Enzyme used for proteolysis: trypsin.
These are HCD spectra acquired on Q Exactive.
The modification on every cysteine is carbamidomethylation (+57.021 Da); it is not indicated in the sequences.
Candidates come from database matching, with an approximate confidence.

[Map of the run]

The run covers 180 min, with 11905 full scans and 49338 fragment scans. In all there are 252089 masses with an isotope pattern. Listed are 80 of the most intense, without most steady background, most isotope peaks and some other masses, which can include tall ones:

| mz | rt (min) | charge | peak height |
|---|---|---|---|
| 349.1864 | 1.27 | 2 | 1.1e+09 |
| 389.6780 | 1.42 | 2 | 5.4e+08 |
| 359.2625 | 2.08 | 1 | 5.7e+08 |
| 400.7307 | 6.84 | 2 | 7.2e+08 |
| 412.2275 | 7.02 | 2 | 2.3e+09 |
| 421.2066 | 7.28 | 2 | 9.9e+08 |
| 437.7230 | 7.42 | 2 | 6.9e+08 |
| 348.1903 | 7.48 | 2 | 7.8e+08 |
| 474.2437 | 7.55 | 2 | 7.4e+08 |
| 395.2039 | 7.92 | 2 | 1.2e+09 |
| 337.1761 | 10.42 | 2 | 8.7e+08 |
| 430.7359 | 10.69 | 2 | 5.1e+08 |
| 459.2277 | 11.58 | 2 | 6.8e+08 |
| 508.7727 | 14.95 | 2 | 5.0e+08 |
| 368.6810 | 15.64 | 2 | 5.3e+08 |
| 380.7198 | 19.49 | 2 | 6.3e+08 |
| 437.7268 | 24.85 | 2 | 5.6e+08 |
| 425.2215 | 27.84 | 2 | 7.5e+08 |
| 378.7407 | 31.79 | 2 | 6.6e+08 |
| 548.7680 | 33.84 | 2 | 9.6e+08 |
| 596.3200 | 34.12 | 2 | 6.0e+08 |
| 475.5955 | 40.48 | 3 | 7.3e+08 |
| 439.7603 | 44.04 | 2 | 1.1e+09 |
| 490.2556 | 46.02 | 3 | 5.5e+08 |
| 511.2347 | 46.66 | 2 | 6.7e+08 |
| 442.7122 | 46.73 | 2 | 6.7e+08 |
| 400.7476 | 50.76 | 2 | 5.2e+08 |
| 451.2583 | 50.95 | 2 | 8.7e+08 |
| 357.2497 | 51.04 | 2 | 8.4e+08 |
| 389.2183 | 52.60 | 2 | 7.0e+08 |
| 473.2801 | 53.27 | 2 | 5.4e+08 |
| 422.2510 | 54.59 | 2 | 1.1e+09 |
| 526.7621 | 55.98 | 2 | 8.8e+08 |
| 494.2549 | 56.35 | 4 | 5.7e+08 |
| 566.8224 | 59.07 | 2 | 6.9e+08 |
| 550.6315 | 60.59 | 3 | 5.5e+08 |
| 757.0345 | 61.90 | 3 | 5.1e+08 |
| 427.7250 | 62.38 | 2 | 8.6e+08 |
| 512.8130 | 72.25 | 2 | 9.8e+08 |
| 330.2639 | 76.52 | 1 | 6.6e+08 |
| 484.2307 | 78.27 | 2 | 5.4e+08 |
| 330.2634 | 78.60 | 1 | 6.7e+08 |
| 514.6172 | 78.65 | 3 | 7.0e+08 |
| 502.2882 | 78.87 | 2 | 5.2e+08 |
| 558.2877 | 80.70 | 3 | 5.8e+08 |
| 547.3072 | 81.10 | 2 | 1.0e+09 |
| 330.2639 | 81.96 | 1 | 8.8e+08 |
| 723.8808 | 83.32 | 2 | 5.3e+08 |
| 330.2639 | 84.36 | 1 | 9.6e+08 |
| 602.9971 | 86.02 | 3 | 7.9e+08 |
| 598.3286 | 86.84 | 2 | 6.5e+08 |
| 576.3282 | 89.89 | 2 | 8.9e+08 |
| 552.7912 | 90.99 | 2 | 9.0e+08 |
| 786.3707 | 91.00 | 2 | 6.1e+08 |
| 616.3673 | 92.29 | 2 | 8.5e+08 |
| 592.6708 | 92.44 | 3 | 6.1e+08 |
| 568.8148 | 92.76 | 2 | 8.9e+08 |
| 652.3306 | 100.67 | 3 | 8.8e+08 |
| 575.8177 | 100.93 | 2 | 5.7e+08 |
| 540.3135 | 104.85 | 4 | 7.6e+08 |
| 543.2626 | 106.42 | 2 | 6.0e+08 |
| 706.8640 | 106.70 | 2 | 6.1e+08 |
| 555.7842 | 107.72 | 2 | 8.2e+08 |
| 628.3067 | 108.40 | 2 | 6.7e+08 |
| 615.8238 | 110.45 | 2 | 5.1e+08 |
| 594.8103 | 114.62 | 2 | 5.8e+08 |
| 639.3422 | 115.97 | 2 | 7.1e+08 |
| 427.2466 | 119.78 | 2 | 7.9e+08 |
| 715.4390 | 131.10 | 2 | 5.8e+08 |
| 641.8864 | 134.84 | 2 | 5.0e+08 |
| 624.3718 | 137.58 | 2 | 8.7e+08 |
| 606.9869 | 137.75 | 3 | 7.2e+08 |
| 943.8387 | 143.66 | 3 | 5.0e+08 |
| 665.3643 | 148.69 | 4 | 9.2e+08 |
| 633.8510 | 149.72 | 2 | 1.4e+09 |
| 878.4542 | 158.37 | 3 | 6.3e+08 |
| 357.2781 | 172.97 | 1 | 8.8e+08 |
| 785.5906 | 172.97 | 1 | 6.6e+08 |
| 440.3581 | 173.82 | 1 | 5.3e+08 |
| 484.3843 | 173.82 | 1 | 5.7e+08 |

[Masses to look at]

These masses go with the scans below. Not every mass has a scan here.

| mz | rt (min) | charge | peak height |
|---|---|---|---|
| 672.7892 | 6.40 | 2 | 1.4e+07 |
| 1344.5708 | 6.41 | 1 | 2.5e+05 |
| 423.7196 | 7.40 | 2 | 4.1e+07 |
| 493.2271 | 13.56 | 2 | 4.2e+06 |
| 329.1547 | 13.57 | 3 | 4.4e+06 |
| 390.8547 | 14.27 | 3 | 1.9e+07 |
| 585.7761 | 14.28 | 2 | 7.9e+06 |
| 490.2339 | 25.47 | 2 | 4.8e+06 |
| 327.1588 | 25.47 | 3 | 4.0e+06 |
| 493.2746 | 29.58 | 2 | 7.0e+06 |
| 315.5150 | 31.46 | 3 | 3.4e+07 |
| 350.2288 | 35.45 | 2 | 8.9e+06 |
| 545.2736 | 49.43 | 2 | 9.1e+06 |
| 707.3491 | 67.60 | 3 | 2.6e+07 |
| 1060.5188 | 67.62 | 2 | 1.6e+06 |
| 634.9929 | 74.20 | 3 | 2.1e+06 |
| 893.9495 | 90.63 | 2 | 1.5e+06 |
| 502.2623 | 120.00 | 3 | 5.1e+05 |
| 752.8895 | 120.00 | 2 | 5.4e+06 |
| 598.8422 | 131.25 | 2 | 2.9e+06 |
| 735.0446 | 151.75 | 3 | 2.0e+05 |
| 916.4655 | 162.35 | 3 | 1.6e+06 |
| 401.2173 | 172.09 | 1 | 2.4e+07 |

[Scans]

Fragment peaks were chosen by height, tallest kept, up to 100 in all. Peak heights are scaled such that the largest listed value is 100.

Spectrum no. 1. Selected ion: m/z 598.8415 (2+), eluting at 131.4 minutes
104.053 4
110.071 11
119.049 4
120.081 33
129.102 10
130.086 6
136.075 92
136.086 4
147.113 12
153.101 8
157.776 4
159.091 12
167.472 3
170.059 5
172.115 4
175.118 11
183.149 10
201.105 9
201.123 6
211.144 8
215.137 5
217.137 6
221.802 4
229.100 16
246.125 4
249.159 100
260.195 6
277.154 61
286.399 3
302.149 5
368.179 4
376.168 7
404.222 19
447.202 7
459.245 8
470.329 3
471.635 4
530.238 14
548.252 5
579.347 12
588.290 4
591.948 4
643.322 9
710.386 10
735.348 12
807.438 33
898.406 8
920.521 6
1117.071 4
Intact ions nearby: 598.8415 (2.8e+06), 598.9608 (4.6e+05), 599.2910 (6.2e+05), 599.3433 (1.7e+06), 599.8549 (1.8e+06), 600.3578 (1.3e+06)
Candidate peptides:
1) YLLPMFATIK (fairly high)
Fragment matches: imm(M) = 104.053 | imm(F) = 120.081 | y1-H2O = 129.102 | y1-NH3 = 130.086 | imm(Y) = 136.075 | y1 = 147.113 | internal-LP-CO = 183.149 | internal-PM-CO = 201.105 | internal-LP = 211.144 | internal-TI = 215.137 | internal-PM = 229.100 | a2 = 249.159 | y2 = 260.195 | b2 = 277.154 | internal-PMF = 376.168 | y7++ = 404.222 | internal-PMFA = 447.202 | internal-PMFAT = 548.252 | y5 = 579.347 | y6 = 710.386 | y7 = 807.438 | y8 = 920.521

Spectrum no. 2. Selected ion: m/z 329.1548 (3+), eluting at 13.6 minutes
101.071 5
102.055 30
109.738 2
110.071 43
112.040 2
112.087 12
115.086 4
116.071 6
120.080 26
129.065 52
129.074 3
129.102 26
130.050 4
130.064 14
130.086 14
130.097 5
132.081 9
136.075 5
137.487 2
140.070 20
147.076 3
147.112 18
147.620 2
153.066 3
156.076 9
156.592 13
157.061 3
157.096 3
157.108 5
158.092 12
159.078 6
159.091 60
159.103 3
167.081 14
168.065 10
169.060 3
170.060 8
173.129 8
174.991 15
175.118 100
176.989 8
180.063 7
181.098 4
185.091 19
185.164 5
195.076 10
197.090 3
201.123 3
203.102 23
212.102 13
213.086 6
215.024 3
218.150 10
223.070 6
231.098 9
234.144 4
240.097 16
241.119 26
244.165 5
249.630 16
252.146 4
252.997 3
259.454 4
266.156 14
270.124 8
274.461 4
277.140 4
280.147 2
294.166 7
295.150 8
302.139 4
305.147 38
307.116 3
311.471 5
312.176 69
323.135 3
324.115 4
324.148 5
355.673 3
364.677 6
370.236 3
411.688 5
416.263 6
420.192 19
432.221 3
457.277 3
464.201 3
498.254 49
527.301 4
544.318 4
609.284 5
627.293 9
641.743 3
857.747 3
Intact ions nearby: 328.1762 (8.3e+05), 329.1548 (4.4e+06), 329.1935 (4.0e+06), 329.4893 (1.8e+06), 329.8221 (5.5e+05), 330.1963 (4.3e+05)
Candidate peptides:
1) EQTEWHR (high)
Fragment matches: imm(Q) = 101.071 | a1 = 102.055 | imm(H) = 110.071 | imm(R-NH3) = 112.087 | y2++ = 156.592 | y1-H2O = 157.108 | y1-NH3 = 158.092 | imm(W) = 159.091 | y1 = 175.118 | internal-TE-CO = 203.102 | internal-TE-H2O = 213.086 | internal-TE = 231.098 | b2-H2O = 240.097 | y3-NH3++ = 241.119 | y3++ = 249.630 | y2-H2O = 294.166 | y2-NH3 = 295.150 | y4-H2O++ = 305.147 | y2 = 312.176 | y5-H2O++ = 355.673 | y5++ = 364.677 | y6-NH3++ = 420.192 | y3 = 498.254 | y4-H2O = 609.284 | y4 = 627.293

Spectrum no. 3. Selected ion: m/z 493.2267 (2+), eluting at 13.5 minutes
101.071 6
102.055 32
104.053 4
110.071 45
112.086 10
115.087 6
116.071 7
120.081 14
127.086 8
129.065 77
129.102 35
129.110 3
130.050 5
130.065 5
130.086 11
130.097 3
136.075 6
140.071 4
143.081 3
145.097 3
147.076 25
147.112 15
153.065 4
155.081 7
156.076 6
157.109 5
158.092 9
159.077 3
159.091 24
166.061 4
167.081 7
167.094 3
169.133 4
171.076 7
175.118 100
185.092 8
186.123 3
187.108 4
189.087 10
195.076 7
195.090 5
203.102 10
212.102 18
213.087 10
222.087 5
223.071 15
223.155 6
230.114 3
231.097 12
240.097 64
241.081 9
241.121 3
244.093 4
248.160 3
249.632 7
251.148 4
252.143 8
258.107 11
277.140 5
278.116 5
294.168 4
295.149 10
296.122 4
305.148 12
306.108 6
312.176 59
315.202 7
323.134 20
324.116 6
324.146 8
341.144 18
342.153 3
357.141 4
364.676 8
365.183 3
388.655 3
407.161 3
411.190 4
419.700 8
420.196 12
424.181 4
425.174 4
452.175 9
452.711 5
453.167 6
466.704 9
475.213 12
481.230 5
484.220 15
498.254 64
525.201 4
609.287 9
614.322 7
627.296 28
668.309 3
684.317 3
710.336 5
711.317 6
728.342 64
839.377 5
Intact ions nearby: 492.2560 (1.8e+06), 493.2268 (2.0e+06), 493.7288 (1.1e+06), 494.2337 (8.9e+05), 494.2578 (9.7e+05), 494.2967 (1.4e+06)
The same neutral mass as scan 2, in a different charge state and at about the same time. The peaks in common include scan 2's y1, y2, y3, y4 and y5++.
Candidate peptides:
1) EQTEWHR (high)
Fragment matches: imm(Q) = 101.071 | a1 = 102.055 | imm(H) = 110.071 | imm(R-NH3) = 112.086 | y1-H2O = 157.109 | y1-NH3 = 158.092 | imm(W) = 159.091 | y1 = 175.118 | internal-TE-CO = 203.102 | internal-TE-H2O = 213.087 | a2 = 230.114 | internal-TE = 231.097 | b2-H2O = 240.097 | b2-NH3 = 241.081 | b2 = 258.107 | y2-H2O = 294.168 | y2-NH3 = 295.149 | y4-H2O++ = 305.148 | y2 = 312.176 | internal-WH = 324.146 | b3-H2O = 341.144 | y5++ = 364.676 | y6-H2O++ = 419.700 | y3-NH3 = 481.230 | precursor-H2O++ = 484.220 | y3 = 498.254 | y4-H2O = 609.287 | y4 = 627.296 | y5-H2O = 710.336 | y5-NH3 = 711.317 | y5 = 728.342 | y6-NH3 = 839.377

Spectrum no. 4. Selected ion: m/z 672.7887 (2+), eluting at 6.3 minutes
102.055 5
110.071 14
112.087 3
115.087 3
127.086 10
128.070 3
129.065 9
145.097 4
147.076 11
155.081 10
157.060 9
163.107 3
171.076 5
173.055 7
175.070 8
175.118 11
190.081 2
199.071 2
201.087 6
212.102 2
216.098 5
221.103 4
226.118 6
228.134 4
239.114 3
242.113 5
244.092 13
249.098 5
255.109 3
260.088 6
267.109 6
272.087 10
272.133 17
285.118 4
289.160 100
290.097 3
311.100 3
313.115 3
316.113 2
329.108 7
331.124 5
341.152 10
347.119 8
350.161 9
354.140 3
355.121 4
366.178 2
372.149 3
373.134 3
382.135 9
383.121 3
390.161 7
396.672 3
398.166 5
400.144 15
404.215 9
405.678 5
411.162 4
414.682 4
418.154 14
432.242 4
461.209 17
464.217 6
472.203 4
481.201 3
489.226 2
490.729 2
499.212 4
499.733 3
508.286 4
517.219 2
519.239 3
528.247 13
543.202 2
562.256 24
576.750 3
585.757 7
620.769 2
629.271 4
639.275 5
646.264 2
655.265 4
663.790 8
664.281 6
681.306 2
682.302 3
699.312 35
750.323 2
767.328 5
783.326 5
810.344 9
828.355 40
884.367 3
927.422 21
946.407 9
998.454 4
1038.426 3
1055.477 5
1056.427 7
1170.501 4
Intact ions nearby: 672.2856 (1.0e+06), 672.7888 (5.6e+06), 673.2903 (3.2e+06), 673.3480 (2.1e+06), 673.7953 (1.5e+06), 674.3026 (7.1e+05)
Candidate peptides:
1) SSDGAVEHTGDNR (high)
Fragment matches: imm(E) = 102.055 | imm(H) = 110.071 | imm(R-NH3) = 112.087 | internal-GA = 129.065 | a2 = 147.076 | b2-H2O = 157.060 | internal-DG = 173.055 | b2 = 175.070 | y1 = 175.118 | internal-HT-H2O = 221.103 | internal-GAV = 228.134 | internal-HT = 239.114 | internal-DGA = 244.092 | internal-EH-H2O = 249.098 | internal-SDG = 260.088 | internal-EH = 267.109 | b3-H2O = 272.087 | y2-NH3 = 272.133 | y2 = 289.160 | b3 = 290.097 | b4-H2O = 329.108 | internal-SDGA = 331.124 | y6-H2O++ = 341.152 | b4 = 347.119 | y6++ = 350.161 | internal-VEH = 366.178 | a5 = 390.161 | b5-H2O = 400.144 | y7-H2O++ = 405.678 | internal-HTGD = 411.162 | y7++ = 414.682 | b5 = 418.154 | y4 = 461.209 | y8++ = 464.217 | a6 = 489.226 | y9-H2O++ = 490.729 | b6-H2O = 499.212 | y9++ = 499.733 | b6 = 517.219 | y10-H2O++ = 519.239 | y10++ = 528.247 | y5 = 562.256 | y11-H2O++ = 576.750 | y11++ = 585.757 | y12-NH3++ = 620.769 | y12++ = 629.271 | b7 = 646.264 | precursor-H2O++ = 663.790 | precursor-NH3++ = 664.281 | y6-H2O = 681.306 | y6 = 699.312 | b8 = 783.326 | y7-H2O = 810.344 | y7 = 828.355 | b9 = 884.367 | y8 = 927.422 | y9 = 998.454 | y10 = 1055.477 | b11 = 1056.427 | y11 = 1170.501

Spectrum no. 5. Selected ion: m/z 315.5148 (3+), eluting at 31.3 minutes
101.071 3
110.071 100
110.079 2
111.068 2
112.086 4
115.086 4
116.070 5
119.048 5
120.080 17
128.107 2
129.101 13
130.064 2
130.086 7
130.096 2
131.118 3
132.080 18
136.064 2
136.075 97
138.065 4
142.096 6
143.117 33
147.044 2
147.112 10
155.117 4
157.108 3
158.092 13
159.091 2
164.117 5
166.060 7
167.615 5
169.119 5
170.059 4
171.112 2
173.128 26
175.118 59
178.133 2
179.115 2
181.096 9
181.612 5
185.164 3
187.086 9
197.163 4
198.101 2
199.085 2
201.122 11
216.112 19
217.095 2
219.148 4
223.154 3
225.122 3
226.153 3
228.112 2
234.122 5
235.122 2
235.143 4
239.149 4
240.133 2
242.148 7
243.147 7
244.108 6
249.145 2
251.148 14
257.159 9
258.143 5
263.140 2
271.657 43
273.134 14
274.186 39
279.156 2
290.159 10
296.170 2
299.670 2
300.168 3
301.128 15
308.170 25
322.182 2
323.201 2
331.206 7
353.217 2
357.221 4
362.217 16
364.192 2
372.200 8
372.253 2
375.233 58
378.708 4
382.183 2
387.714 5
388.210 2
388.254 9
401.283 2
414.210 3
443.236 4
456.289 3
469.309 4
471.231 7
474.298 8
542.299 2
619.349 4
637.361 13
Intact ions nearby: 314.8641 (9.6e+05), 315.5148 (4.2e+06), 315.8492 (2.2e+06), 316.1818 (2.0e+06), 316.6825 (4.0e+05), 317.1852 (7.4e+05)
Candidate peptides:
1) GLHYVTVR (fairly high)
Fragment matches: imm(H) = 110.071 | imm(R-NH3) = 112.086 | imm(Y) = 136.075 | a2 = 143.117 | y1-H2O = 157.108 | y1-NH3 = 158.092 | b2 = 171.112 | internal-VT-CO = 173.128 | y1 = 175.118 | y3-H2O++ = 179.115 | internal-VT = 201.122 | internal-LH-CO = 223.154 | internal-LH = 251.148 | y2-NH3 = 257.159 | internal-HY-CO = 273.134 | y2 = 274.186 | b3-H2O = 290.159 | internal-HY = 301.128 | b3 = 308.170 | y3-H2O = 357.221 | y3 = 375.233 | y6-H2O++ = 378.708 | y6++ = 387.714 | internal-LHY = 414.210 | a4 = 443.236 | y4-H2O = 456.289 | b4 = 471.231 | y4 = 474.298 | y5-H2O = 619.349 | y5 = 637.361

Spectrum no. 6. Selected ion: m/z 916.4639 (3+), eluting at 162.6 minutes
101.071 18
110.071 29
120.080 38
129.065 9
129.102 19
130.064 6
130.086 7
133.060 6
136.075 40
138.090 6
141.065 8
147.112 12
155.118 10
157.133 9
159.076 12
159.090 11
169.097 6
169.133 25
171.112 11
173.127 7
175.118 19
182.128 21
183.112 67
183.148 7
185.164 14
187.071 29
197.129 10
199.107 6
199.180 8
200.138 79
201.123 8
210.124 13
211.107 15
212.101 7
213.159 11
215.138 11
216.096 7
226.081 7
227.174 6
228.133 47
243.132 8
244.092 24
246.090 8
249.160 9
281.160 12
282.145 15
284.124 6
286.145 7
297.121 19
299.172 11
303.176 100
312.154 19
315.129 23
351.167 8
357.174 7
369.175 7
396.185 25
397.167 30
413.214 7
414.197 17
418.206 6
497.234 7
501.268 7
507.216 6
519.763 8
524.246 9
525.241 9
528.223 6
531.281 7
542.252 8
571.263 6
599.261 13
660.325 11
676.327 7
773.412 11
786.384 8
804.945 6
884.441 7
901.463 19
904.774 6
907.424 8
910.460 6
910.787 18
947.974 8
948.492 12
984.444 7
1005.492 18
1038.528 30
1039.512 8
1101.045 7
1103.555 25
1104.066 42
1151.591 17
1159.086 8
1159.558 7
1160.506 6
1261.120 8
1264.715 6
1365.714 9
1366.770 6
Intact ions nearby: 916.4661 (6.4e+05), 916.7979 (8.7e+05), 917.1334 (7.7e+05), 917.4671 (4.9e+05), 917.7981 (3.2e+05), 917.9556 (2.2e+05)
Candidate peptides:
1) QVADQPVDSEAIETILHQIEIDQR (high)
Fragment matches: a1 = 101.071 | imm(H) = 110.071 | internal-AD-CO = 159.076 | internal-PV-CO = 169.133 | internal-VA = 171.112 | y1 = 175.118 | internal-AD = 187.071 | internal-PV = 197.129 | internal-IL-CO = 199.180 | a2 = 200.138 | b2-H2O = 210.124 | b2-NH3 = 211.107 | internal-TI = 215.138 | internal-DQ-CO = 216.096 | internal-IL = 227.174 | b2 = 228.133 | internal-IE = 243.132 | internal-DQ = 244.092 | b3-H2O = 281.160 | b3-NH3 = 282.145 | y2-NH3 = 286.145 | b3 = 299.172 | y2 = 303.176 | internal-PVD = 312.154 | internal-ADQ = 315.129 | internal-IDQ = 357.174 | b4-H2O = 396.185 | b4-NH3 = 397.167 | b4 = 414.197 | y3 = 418.206 | y8++ = 519.763 | b5-H2O = 524.246 | y4 = 531.281 | b5 = 542.252 | internal-PVDSEA = 599.261 | y5 = 660.325 | y6 = 773.412 | y7-NH3 = 884.441 | y7 = 901.463 | precursor-H2O+++ = 910.460 | precursor-NH3+++ = 910.787 | y16++ = 947.974 | y17++ = 1005.492 | y8 = 1038.528 | y19++ = 1103.555 | y19++ iso1 = 1104.066 | y9 = 1151.591 | y20-NH3++ = 1159.086 | y10 = 1264.715

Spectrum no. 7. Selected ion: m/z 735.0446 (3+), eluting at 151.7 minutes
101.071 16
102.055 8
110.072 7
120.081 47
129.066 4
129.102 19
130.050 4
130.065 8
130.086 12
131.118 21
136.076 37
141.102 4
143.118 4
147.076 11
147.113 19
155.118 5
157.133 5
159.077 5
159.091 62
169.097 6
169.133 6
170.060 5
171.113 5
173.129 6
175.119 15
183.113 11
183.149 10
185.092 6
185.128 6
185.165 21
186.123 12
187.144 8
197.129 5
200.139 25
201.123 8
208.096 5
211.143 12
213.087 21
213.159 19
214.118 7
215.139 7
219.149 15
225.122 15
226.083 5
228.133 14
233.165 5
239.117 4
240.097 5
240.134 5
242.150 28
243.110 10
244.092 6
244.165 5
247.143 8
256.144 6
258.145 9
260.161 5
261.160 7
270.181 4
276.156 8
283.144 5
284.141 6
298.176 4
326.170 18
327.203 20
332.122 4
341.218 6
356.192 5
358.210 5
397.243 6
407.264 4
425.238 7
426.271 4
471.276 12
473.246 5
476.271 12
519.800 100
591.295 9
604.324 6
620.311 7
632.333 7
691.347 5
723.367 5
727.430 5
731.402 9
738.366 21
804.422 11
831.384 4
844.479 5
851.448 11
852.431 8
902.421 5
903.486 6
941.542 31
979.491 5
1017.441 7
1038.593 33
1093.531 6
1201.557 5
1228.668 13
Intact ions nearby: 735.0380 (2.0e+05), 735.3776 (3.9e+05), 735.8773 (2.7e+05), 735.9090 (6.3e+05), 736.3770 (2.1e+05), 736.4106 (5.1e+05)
Candidate peptides:
1) VLNVQDAEQINQLFDSIEK (high)
Fragment matches: imm(Q) = 101.071 | imm(E) = 102.055 | imm(F) = 120.081 | y1-H2O = 129.102 | y1-NH3 = 130.086 | y1 = 147.113 | a2 = 185.165 | b2 = 213.159 | y2-H2O = 258.145 | y2 = 276.156 | b3 = 327.203 | internal-QIN = 356.192 | b4 = 426.271 | y4 = 476.271 | y5 = 591.295 | b7-NH3 = 723.367 | y6 = 738.366 | y7 = 851.448

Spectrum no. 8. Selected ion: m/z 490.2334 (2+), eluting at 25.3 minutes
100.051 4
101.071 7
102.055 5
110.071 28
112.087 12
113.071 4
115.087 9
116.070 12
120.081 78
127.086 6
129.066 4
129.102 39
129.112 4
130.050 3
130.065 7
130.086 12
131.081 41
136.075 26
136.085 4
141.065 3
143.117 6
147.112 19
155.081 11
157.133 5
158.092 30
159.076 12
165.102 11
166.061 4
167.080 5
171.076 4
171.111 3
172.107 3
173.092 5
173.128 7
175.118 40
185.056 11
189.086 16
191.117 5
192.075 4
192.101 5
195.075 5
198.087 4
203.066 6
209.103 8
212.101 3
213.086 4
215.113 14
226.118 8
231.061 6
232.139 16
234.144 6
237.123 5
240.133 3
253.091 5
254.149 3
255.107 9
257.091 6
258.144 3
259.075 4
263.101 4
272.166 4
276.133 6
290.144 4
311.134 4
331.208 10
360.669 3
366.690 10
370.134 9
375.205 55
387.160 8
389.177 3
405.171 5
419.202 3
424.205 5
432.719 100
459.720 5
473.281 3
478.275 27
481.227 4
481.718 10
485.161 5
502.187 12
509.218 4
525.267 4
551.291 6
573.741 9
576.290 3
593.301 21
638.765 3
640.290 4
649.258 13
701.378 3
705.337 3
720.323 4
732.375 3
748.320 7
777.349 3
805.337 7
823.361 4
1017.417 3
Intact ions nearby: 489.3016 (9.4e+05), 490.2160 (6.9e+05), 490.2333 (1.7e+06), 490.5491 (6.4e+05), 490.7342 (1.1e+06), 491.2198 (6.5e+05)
Candidate peptides:
1) DDRDFVGR (high)
Fragment matches: imm(R-NH3) = 112.087 | imm(F) = 120.081 | imm(R) = 129.112 | y1-NH3 = 158.092 | y1 = 175.118 | a2 = 203.066 | y2-NH3 = 215.113 | b2 = 231.061 | y2 = 232.139 | internal-DF = 263.101 | y3 = 331.208 | y6-NH3++ = 366.690 | b3-NH3 = 370.134 | y6++ = 375.205 | b3 = 387.160 | internal-RDF = 419.202 | y7-NH3++ = 424.205 | y7++ = 432.719 | y4 = 478.275 | precursor-H2O++ = 481.227 | precursor-NH3++ = 481.718 | b4-NH3 = 485.161 | b4 = 502.187 | y5 = 593.301 | b5 = 649.258 | y6-NH3 = 732.375 | b6 = 748.320 | a7 = 777.349 | b7 = 805.337

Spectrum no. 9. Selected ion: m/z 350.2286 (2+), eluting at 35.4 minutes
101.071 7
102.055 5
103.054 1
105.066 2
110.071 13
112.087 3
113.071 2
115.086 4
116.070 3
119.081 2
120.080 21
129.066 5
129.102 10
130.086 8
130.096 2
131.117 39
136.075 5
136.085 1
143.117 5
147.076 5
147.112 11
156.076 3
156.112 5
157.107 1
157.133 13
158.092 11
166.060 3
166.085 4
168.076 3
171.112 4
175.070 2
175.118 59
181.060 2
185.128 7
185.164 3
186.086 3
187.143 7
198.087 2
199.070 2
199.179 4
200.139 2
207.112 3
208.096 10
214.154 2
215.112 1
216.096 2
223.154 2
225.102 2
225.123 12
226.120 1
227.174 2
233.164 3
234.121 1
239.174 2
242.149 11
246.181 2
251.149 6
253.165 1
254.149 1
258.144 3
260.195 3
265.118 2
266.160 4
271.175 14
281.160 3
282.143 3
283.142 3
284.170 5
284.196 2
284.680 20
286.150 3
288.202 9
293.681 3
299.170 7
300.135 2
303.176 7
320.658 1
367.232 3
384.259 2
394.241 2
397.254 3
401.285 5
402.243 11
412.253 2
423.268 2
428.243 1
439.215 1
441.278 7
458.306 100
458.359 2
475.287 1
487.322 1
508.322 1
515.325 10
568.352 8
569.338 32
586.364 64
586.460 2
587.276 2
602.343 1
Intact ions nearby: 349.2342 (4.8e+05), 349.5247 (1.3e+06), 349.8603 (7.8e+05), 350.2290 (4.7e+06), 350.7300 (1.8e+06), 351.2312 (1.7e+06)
Candidate peptides:
1) GALGILR (low)
Fragment matches: a2 = 101.071 | imm(R-NH3) = 112.087 | b2 = 129.066 | y1-H2O = 157.107 | y1-NH3 = 158.092 | y1 = 175.118 | a3 = 214.154 | b3 = 242.149 | y2-NH3 = 271.175 | b4-H2O = 281.160 | internal-LGI = 284.196 | y2 = 288.202 | b4 = 299.170 | y3-NH3 = 384.259 | b5-H2O = 394.241 | y3 = 401.285 | b5 = 412.253 | y4-NH3 = 441.278 | y4 = 458.306

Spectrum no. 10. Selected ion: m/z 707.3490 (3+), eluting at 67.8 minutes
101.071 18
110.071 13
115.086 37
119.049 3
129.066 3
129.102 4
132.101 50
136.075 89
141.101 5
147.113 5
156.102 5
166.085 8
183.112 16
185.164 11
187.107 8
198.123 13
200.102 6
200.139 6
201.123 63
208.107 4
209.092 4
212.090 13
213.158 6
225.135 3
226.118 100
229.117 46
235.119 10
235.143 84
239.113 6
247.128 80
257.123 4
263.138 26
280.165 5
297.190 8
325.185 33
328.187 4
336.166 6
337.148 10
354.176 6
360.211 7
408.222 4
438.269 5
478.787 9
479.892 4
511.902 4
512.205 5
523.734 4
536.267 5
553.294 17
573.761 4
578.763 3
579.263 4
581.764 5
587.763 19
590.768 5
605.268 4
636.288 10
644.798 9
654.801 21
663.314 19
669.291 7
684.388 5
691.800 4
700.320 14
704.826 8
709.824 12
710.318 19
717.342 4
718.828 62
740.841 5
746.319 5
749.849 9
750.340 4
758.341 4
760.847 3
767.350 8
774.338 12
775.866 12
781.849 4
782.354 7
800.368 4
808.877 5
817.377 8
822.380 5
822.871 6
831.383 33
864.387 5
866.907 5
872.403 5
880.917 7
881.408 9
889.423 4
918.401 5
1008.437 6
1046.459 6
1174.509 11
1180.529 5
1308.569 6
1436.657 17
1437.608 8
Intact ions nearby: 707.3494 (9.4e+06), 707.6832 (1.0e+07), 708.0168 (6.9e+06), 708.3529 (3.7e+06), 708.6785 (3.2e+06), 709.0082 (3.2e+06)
Candidate peptides:
1) VYSGTEHPHTAQQPQVLDI (high)
Fragment matches: imm(Q) = 101.071 | imm(H) = 110.071 | y1 = 132.101 | imm(Y) = 136.075 | internal-VL-CO = 185.164 | internal-QP-CO = 198.123 | internal-AQ = 200.102 | internal-VL = 213.158 | internal-QP = 226.118 | y2-H2O = 229.117 | internal-HP = 235.119 | a2 = 235.143 | internal-HT = 239.113 | y2 = 247.128 | internal-QQ = 257.123 | b2 = 263.138 | internal-PQV = 325.185 | internal-VLD = 328.187 | internal-PHT = 336.166 | internal-QQP = 354.176 | y3 = 360.211 | internal-PQVL = 438.269 | internal-PQVLD = 553.294 | b11-H2O++ = 581.764 | b11++ = 590.768 | b12++ = 654.801 | internal-PHTAQQ = 663.314 | y6 = 684.388 | b13-H2O++ = 709.824 | b13-NH3++ = 710.318 | b13++ = 718.828 | b14-H2O++ = 758.341 | b14++ = 767.350 | b7 = 774.338 | b15-H2O++ = 822.380 | b15-NH3++ = 822.871 | b15++ = 831.383 | b16-NH3++ = 872.403 | b16++ = 880.917 | b11 = 1180.529 | b13 = 1436.657

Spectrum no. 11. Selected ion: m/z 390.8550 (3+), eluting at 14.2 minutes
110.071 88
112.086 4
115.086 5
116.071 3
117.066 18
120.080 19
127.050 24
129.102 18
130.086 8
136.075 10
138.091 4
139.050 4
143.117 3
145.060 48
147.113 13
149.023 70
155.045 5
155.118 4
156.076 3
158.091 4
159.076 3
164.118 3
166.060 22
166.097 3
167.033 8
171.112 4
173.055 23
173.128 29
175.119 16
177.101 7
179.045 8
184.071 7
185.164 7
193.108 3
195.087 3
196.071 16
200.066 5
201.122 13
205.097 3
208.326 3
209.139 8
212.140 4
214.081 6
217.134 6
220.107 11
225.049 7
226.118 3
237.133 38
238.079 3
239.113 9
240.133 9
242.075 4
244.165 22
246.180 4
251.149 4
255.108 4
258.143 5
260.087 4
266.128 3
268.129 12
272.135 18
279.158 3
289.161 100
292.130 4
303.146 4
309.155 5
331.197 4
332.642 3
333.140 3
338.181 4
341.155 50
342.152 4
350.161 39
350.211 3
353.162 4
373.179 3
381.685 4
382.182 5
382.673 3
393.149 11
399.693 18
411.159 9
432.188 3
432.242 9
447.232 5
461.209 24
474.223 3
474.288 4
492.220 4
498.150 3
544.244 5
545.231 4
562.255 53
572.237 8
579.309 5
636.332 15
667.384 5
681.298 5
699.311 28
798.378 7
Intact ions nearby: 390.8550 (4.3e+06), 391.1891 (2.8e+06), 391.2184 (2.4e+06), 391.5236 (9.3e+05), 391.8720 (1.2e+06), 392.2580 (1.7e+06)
Candidate peptides:
1) DGSIVHTGDNR (high)
Fragment matches: imm(H) = 110.071 | imm(R-NH3) = 112.086 | a2 = 145.060 | b2-H2O = 155.045 | y1-NH3 = 158.091 | internal-TG = 159.076 | b2 = 173.055 | internal-SI-CO = 173.128 | y1 = 175.119 | internal-SI = 201.122 | internal-VH-CO = 209.139 | internal-VH = 237.133 | internal-HT = 239.113 | internal-GSI-H2O = 240.133 | b3-H2O = 242.075 | internal-GSI = 258.143 | b3 = 260.087 | y2-NH3 = 272.135 | y2 = 289.161 | internal-VHT = 338.181 | y6-H2O++ = 341.155 | y6++ = 350.161 | y7++ = 399.693 | internal-HTGD = 411.159 | y8-H2O++ = 447.232 | y4 = 461.209 | y5-H2O = 544.244 | y5-NH3 = 545.231 | y5 = 562.255 | y6-H2O = 681.298 | y6 = 699.311 | y7 = 798.378

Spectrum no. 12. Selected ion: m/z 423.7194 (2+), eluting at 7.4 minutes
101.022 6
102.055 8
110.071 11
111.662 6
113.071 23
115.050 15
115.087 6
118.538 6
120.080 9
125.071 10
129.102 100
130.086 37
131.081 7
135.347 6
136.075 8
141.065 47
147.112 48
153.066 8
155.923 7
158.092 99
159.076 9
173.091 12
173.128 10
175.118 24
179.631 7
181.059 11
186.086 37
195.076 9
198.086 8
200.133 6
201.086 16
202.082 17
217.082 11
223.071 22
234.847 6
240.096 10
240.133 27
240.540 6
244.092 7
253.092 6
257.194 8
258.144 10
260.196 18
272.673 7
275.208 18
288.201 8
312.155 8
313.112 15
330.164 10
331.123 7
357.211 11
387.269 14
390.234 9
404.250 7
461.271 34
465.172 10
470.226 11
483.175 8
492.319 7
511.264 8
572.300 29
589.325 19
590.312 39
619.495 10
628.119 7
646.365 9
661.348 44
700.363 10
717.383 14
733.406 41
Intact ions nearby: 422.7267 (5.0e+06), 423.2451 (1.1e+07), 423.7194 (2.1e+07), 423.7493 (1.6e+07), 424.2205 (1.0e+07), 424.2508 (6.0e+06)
Candidate peptides:
1) NAAESNLK (high)
Fragment matches: imm(E) = 102.055 | y1-H2O = 129.102 | y1-NH3 = 130.086 | y1 = 147.112 | a2 = 158.092 | b2 = 186.086 | b3-NH3 = 240.096 | y2 = 260.196 | internal-ESN-H2O = 313.112 | internal-ESN = 331.123 | y3-NH3 = 357.211 | y4 = 461.271 | y5-H2O = 572.300 | y5 = 590.312 | y6 = 661.348

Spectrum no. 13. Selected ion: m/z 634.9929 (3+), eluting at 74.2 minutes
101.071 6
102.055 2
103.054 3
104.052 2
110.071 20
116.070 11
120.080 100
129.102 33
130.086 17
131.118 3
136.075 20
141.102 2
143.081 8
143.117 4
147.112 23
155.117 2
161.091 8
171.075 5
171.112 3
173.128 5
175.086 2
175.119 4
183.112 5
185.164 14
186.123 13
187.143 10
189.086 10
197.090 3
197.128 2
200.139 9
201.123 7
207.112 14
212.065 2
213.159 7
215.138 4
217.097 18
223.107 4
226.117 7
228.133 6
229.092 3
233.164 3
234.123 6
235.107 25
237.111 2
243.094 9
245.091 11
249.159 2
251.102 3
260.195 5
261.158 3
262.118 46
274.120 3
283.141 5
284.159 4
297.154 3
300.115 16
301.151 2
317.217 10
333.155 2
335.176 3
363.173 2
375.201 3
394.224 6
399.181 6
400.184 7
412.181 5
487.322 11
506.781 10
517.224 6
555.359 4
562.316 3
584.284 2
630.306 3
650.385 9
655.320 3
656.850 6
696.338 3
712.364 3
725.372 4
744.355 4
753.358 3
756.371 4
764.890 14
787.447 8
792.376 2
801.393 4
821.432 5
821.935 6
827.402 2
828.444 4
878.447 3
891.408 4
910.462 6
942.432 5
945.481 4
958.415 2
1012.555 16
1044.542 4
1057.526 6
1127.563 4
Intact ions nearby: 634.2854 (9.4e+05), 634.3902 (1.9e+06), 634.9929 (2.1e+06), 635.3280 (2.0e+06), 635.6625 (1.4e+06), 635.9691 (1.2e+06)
Candidate peptides:
1) FNLSEGKDPQHYGIGLK (high)
Fragment matches: imm(Q) = 101.071 | imm(E) = 102.055 | imm(H) = 110.071 | imm(F) = 120.080 | y1-H2O = 129.102 | y1-NH3 = 130.086 | imm(Y) = 136.075 | internal-GI-CO = 143.117 | y1 = 147.112 | internal-GI = 171.112 | internal-LS-CO = 173.128 | internal-LS-H2O = 183.112 | internal-GK = 186.123 | internal-NL-CO = 200.139 | internal-LS = 201.123 | internal-PQ = 226.117 | internal-NL = 228.133 | a2 = 234.123 | b2-NH3 = 245.091 | y2 = 260.195 | b2 = 262.118 | internal-GKD = 301.151 | y3 = 317.217 | internal-PQH = 363.173 | b3 = 375.201 | y7++ = 394.224 | y5 = 487.322 | y9++ = 506.781 | y6 = 650.385 | y12++ = 656.850 | y13-H2O++ = 712.364 | y14-NH3++ = 756.371 | y14++ = 764.890 | y7 = 787.447 | y15++ = 821.432 | y15++ iso1 = 821.935 | y16++ = 878.447 | b8 = 891.408 | y9 = 1012.555

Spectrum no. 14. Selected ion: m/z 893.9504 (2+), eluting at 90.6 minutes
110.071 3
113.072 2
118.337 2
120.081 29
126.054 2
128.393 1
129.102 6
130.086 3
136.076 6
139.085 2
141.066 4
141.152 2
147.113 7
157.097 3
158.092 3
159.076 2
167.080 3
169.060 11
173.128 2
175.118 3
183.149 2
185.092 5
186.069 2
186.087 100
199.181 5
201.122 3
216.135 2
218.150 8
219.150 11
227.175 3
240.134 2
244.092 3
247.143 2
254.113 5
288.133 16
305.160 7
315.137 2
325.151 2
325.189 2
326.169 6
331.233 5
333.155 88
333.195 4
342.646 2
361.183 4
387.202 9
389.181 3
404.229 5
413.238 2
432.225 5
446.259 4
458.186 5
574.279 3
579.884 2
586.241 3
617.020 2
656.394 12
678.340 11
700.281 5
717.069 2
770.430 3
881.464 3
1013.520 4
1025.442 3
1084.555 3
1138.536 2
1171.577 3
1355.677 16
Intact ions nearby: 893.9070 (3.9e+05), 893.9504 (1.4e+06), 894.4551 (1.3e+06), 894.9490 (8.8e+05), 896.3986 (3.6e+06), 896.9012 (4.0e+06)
Candidate peptides:
1) ANFVPSSADQNPIDIAK (high)
Fragment matches: imm(F) = 120.081 | y1-H2O = 129.102 | y1-NH3 = 130.086 | internal-SA-H2O = 141.066 | y1 = 147.113 | internal-PS-CO = 157.097 | a2 = 158.092 | internal-SA = 159.076 | internal-PS-H2O = 167.080 | b2-NH3 = 169.060 | internal-PS = 185.092 | b2 = 186.087 | y2-NH3 = 201.122 | y2 = 218.150 | internal-FV-CO = 219.150 | internal-DQ = 244.092 | internal-FV = 247.143 | a3 = 305.160 | internal-PID = 326.169 | y3 = 331.233 | b3 = 333.155 | internal-NFV = 361.183 | a4 = 404.229 | internal-IDIA = 413.238 | b4 = 432.225 | y4 = 446.259 | internal-PSSAD = 458.186 | internal-PSSADQ = 586.241 | y6 = 656.394 | y13++ = 678.340 | y7 = 770.430 | y8-NH3 = 881.464 | y9 = 1013.520 | y10 = 1084.555 | y11 = 1171.577 | y13 = 1355.677

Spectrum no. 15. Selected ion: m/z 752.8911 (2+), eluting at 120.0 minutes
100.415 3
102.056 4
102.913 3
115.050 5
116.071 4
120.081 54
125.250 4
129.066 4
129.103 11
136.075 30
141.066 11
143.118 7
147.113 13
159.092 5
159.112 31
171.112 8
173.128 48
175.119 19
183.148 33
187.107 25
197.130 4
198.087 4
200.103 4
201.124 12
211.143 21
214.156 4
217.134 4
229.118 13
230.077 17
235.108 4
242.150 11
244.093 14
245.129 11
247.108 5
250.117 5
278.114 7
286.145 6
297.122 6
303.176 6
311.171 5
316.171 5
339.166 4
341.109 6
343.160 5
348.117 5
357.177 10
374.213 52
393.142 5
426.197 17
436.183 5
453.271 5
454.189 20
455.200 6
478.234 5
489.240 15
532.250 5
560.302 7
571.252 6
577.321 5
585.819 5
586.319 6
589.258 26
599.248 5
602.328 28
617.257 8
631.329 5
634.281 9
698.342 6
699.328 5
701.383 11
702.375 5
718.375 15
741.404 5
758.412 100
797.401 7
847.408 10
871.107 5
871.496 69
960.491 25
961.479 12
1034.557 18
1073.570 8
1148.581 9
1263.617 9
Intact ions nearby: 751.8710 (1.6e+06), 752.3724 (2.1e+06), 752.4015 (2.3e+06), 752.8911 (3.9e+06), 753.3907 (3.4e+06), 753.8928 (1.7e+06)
Candidate peptides:
1) AGLDNYLGVLDAQR (high)
Fragment matches: b2 = 129.066 | imm(Y) = 136.075 | y1 = 175.119 | a3 = 214.156 | b3 = 242.150 | y2 = 303.176 | b4-H2O = 339.166 | internal-LDN = 343.160 | b4 = 357.177 | y3 = 374.213 | internal-DNY = 393.142 | b5-NH3 = 454.189 | y4 = 489.240 | y5 = 602.328 | b6-NH3 = 617.257 | b6 = 634.281 | y6 = 701.383 | y7 = 758.412 | y8 = 871.496 | y9 = 1034.557 | y11 = 1263.617

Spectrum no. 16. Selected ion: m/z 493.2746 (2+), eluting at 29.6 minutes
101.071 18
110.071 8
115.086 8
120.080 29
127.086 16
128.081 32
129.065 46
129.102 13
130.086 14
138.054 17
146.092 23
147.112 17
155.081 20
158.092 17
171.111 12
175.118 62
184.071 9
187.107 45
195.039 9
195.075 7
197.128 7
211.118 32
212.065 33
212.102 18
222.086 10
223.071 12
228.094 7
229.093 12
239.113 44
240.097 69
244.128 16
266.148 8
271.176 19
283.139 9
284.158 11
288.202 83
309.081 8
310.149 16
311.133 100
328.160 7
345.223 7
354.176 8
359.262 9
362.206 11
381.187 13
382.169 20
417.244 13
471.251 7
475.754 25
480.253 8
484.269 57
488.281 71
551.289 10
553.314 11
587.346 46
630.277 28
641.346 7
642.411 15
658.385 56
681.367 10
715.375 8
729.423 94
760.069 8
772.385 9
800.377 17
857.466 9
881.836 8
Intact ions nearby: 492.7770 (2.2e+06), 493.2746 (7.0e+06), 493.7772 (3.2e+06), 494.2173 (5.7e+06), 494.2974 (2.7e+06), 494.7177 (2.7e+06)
Candidate peptides:
1) QQAAVAELR (high)
Fragment matches: a1 = 101.071 | y1-NH3 = 158.092 | internal-AV = 171.111 | y1 = 175.118 | b2-H2O = 239.113 | b2-NH3 = 240.097 | y2-NH3 = 271.176 | y2 = 288.202 | b3-H2O = 310.149 | b3-NH3 = 311.133 | b3 = 328.160 | b4-H2O = 381.187 | b4-NH3 = 382.169 | y3 = 417.244 | y4-NH3 = 471.251 | b5-H2O = 480.253 | precursor-H2O++ = 484.269 | y4 = 488.281 | b6-H2O = 551.289 | y5 = 587.346 | y6 = 658.385 | y7 = 729.423

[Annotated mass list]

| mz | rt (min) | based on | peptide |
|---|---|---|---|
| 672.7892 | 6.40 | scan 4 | SSDGAVEHTGDNR |
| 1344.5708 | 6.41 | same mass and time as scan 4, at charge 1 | SSDGAVEHTGDNR |
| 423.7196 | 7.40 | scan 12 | NAAESNLK |
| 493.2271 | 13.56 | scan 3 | EQTEWHR |
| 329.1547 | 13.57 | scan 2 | EQTEWHR |
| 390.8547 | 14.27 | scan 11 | DGSIVHTGDNR |
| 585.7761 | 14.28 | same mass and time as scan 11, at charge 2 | DGSIVHTGDNR |
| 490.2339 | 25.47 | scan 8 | DDRDFVGR |
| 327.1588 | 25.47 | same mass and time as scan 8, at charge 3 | DDRDFVGR |
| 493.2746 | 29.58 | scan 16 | QQAAVAELR |
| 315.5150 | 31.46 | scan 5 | GLHYVTVR |
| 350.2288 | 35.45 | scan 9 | GALGILR (only a guess) |
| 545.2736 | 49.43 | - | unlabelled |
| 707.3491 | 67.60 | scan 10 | VYSGTEHPHTAQQPQVLDI |
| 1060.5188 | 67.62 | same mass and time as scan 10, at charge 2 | VYSGTEHPHTAQQPQVLDI |
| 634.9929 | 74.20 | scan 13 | FNLSEGKDPQHYGIGLK |
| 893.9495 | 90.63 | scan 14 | ANFVPSSADQNPIDIAK |
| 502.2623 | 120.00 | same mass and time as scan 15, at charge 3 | AGLDNYLGVLDAQR |
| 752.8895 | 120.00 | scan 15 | AGLDNYLGVLDAQR |
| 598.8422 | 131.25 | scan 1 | YLLPMFATIK |
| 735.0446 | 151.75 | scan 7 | VLNVQDAEQINQLFDSIEK |
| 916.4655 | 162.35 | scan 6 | QVADQPVDSEAIETILHQIEIDQR |
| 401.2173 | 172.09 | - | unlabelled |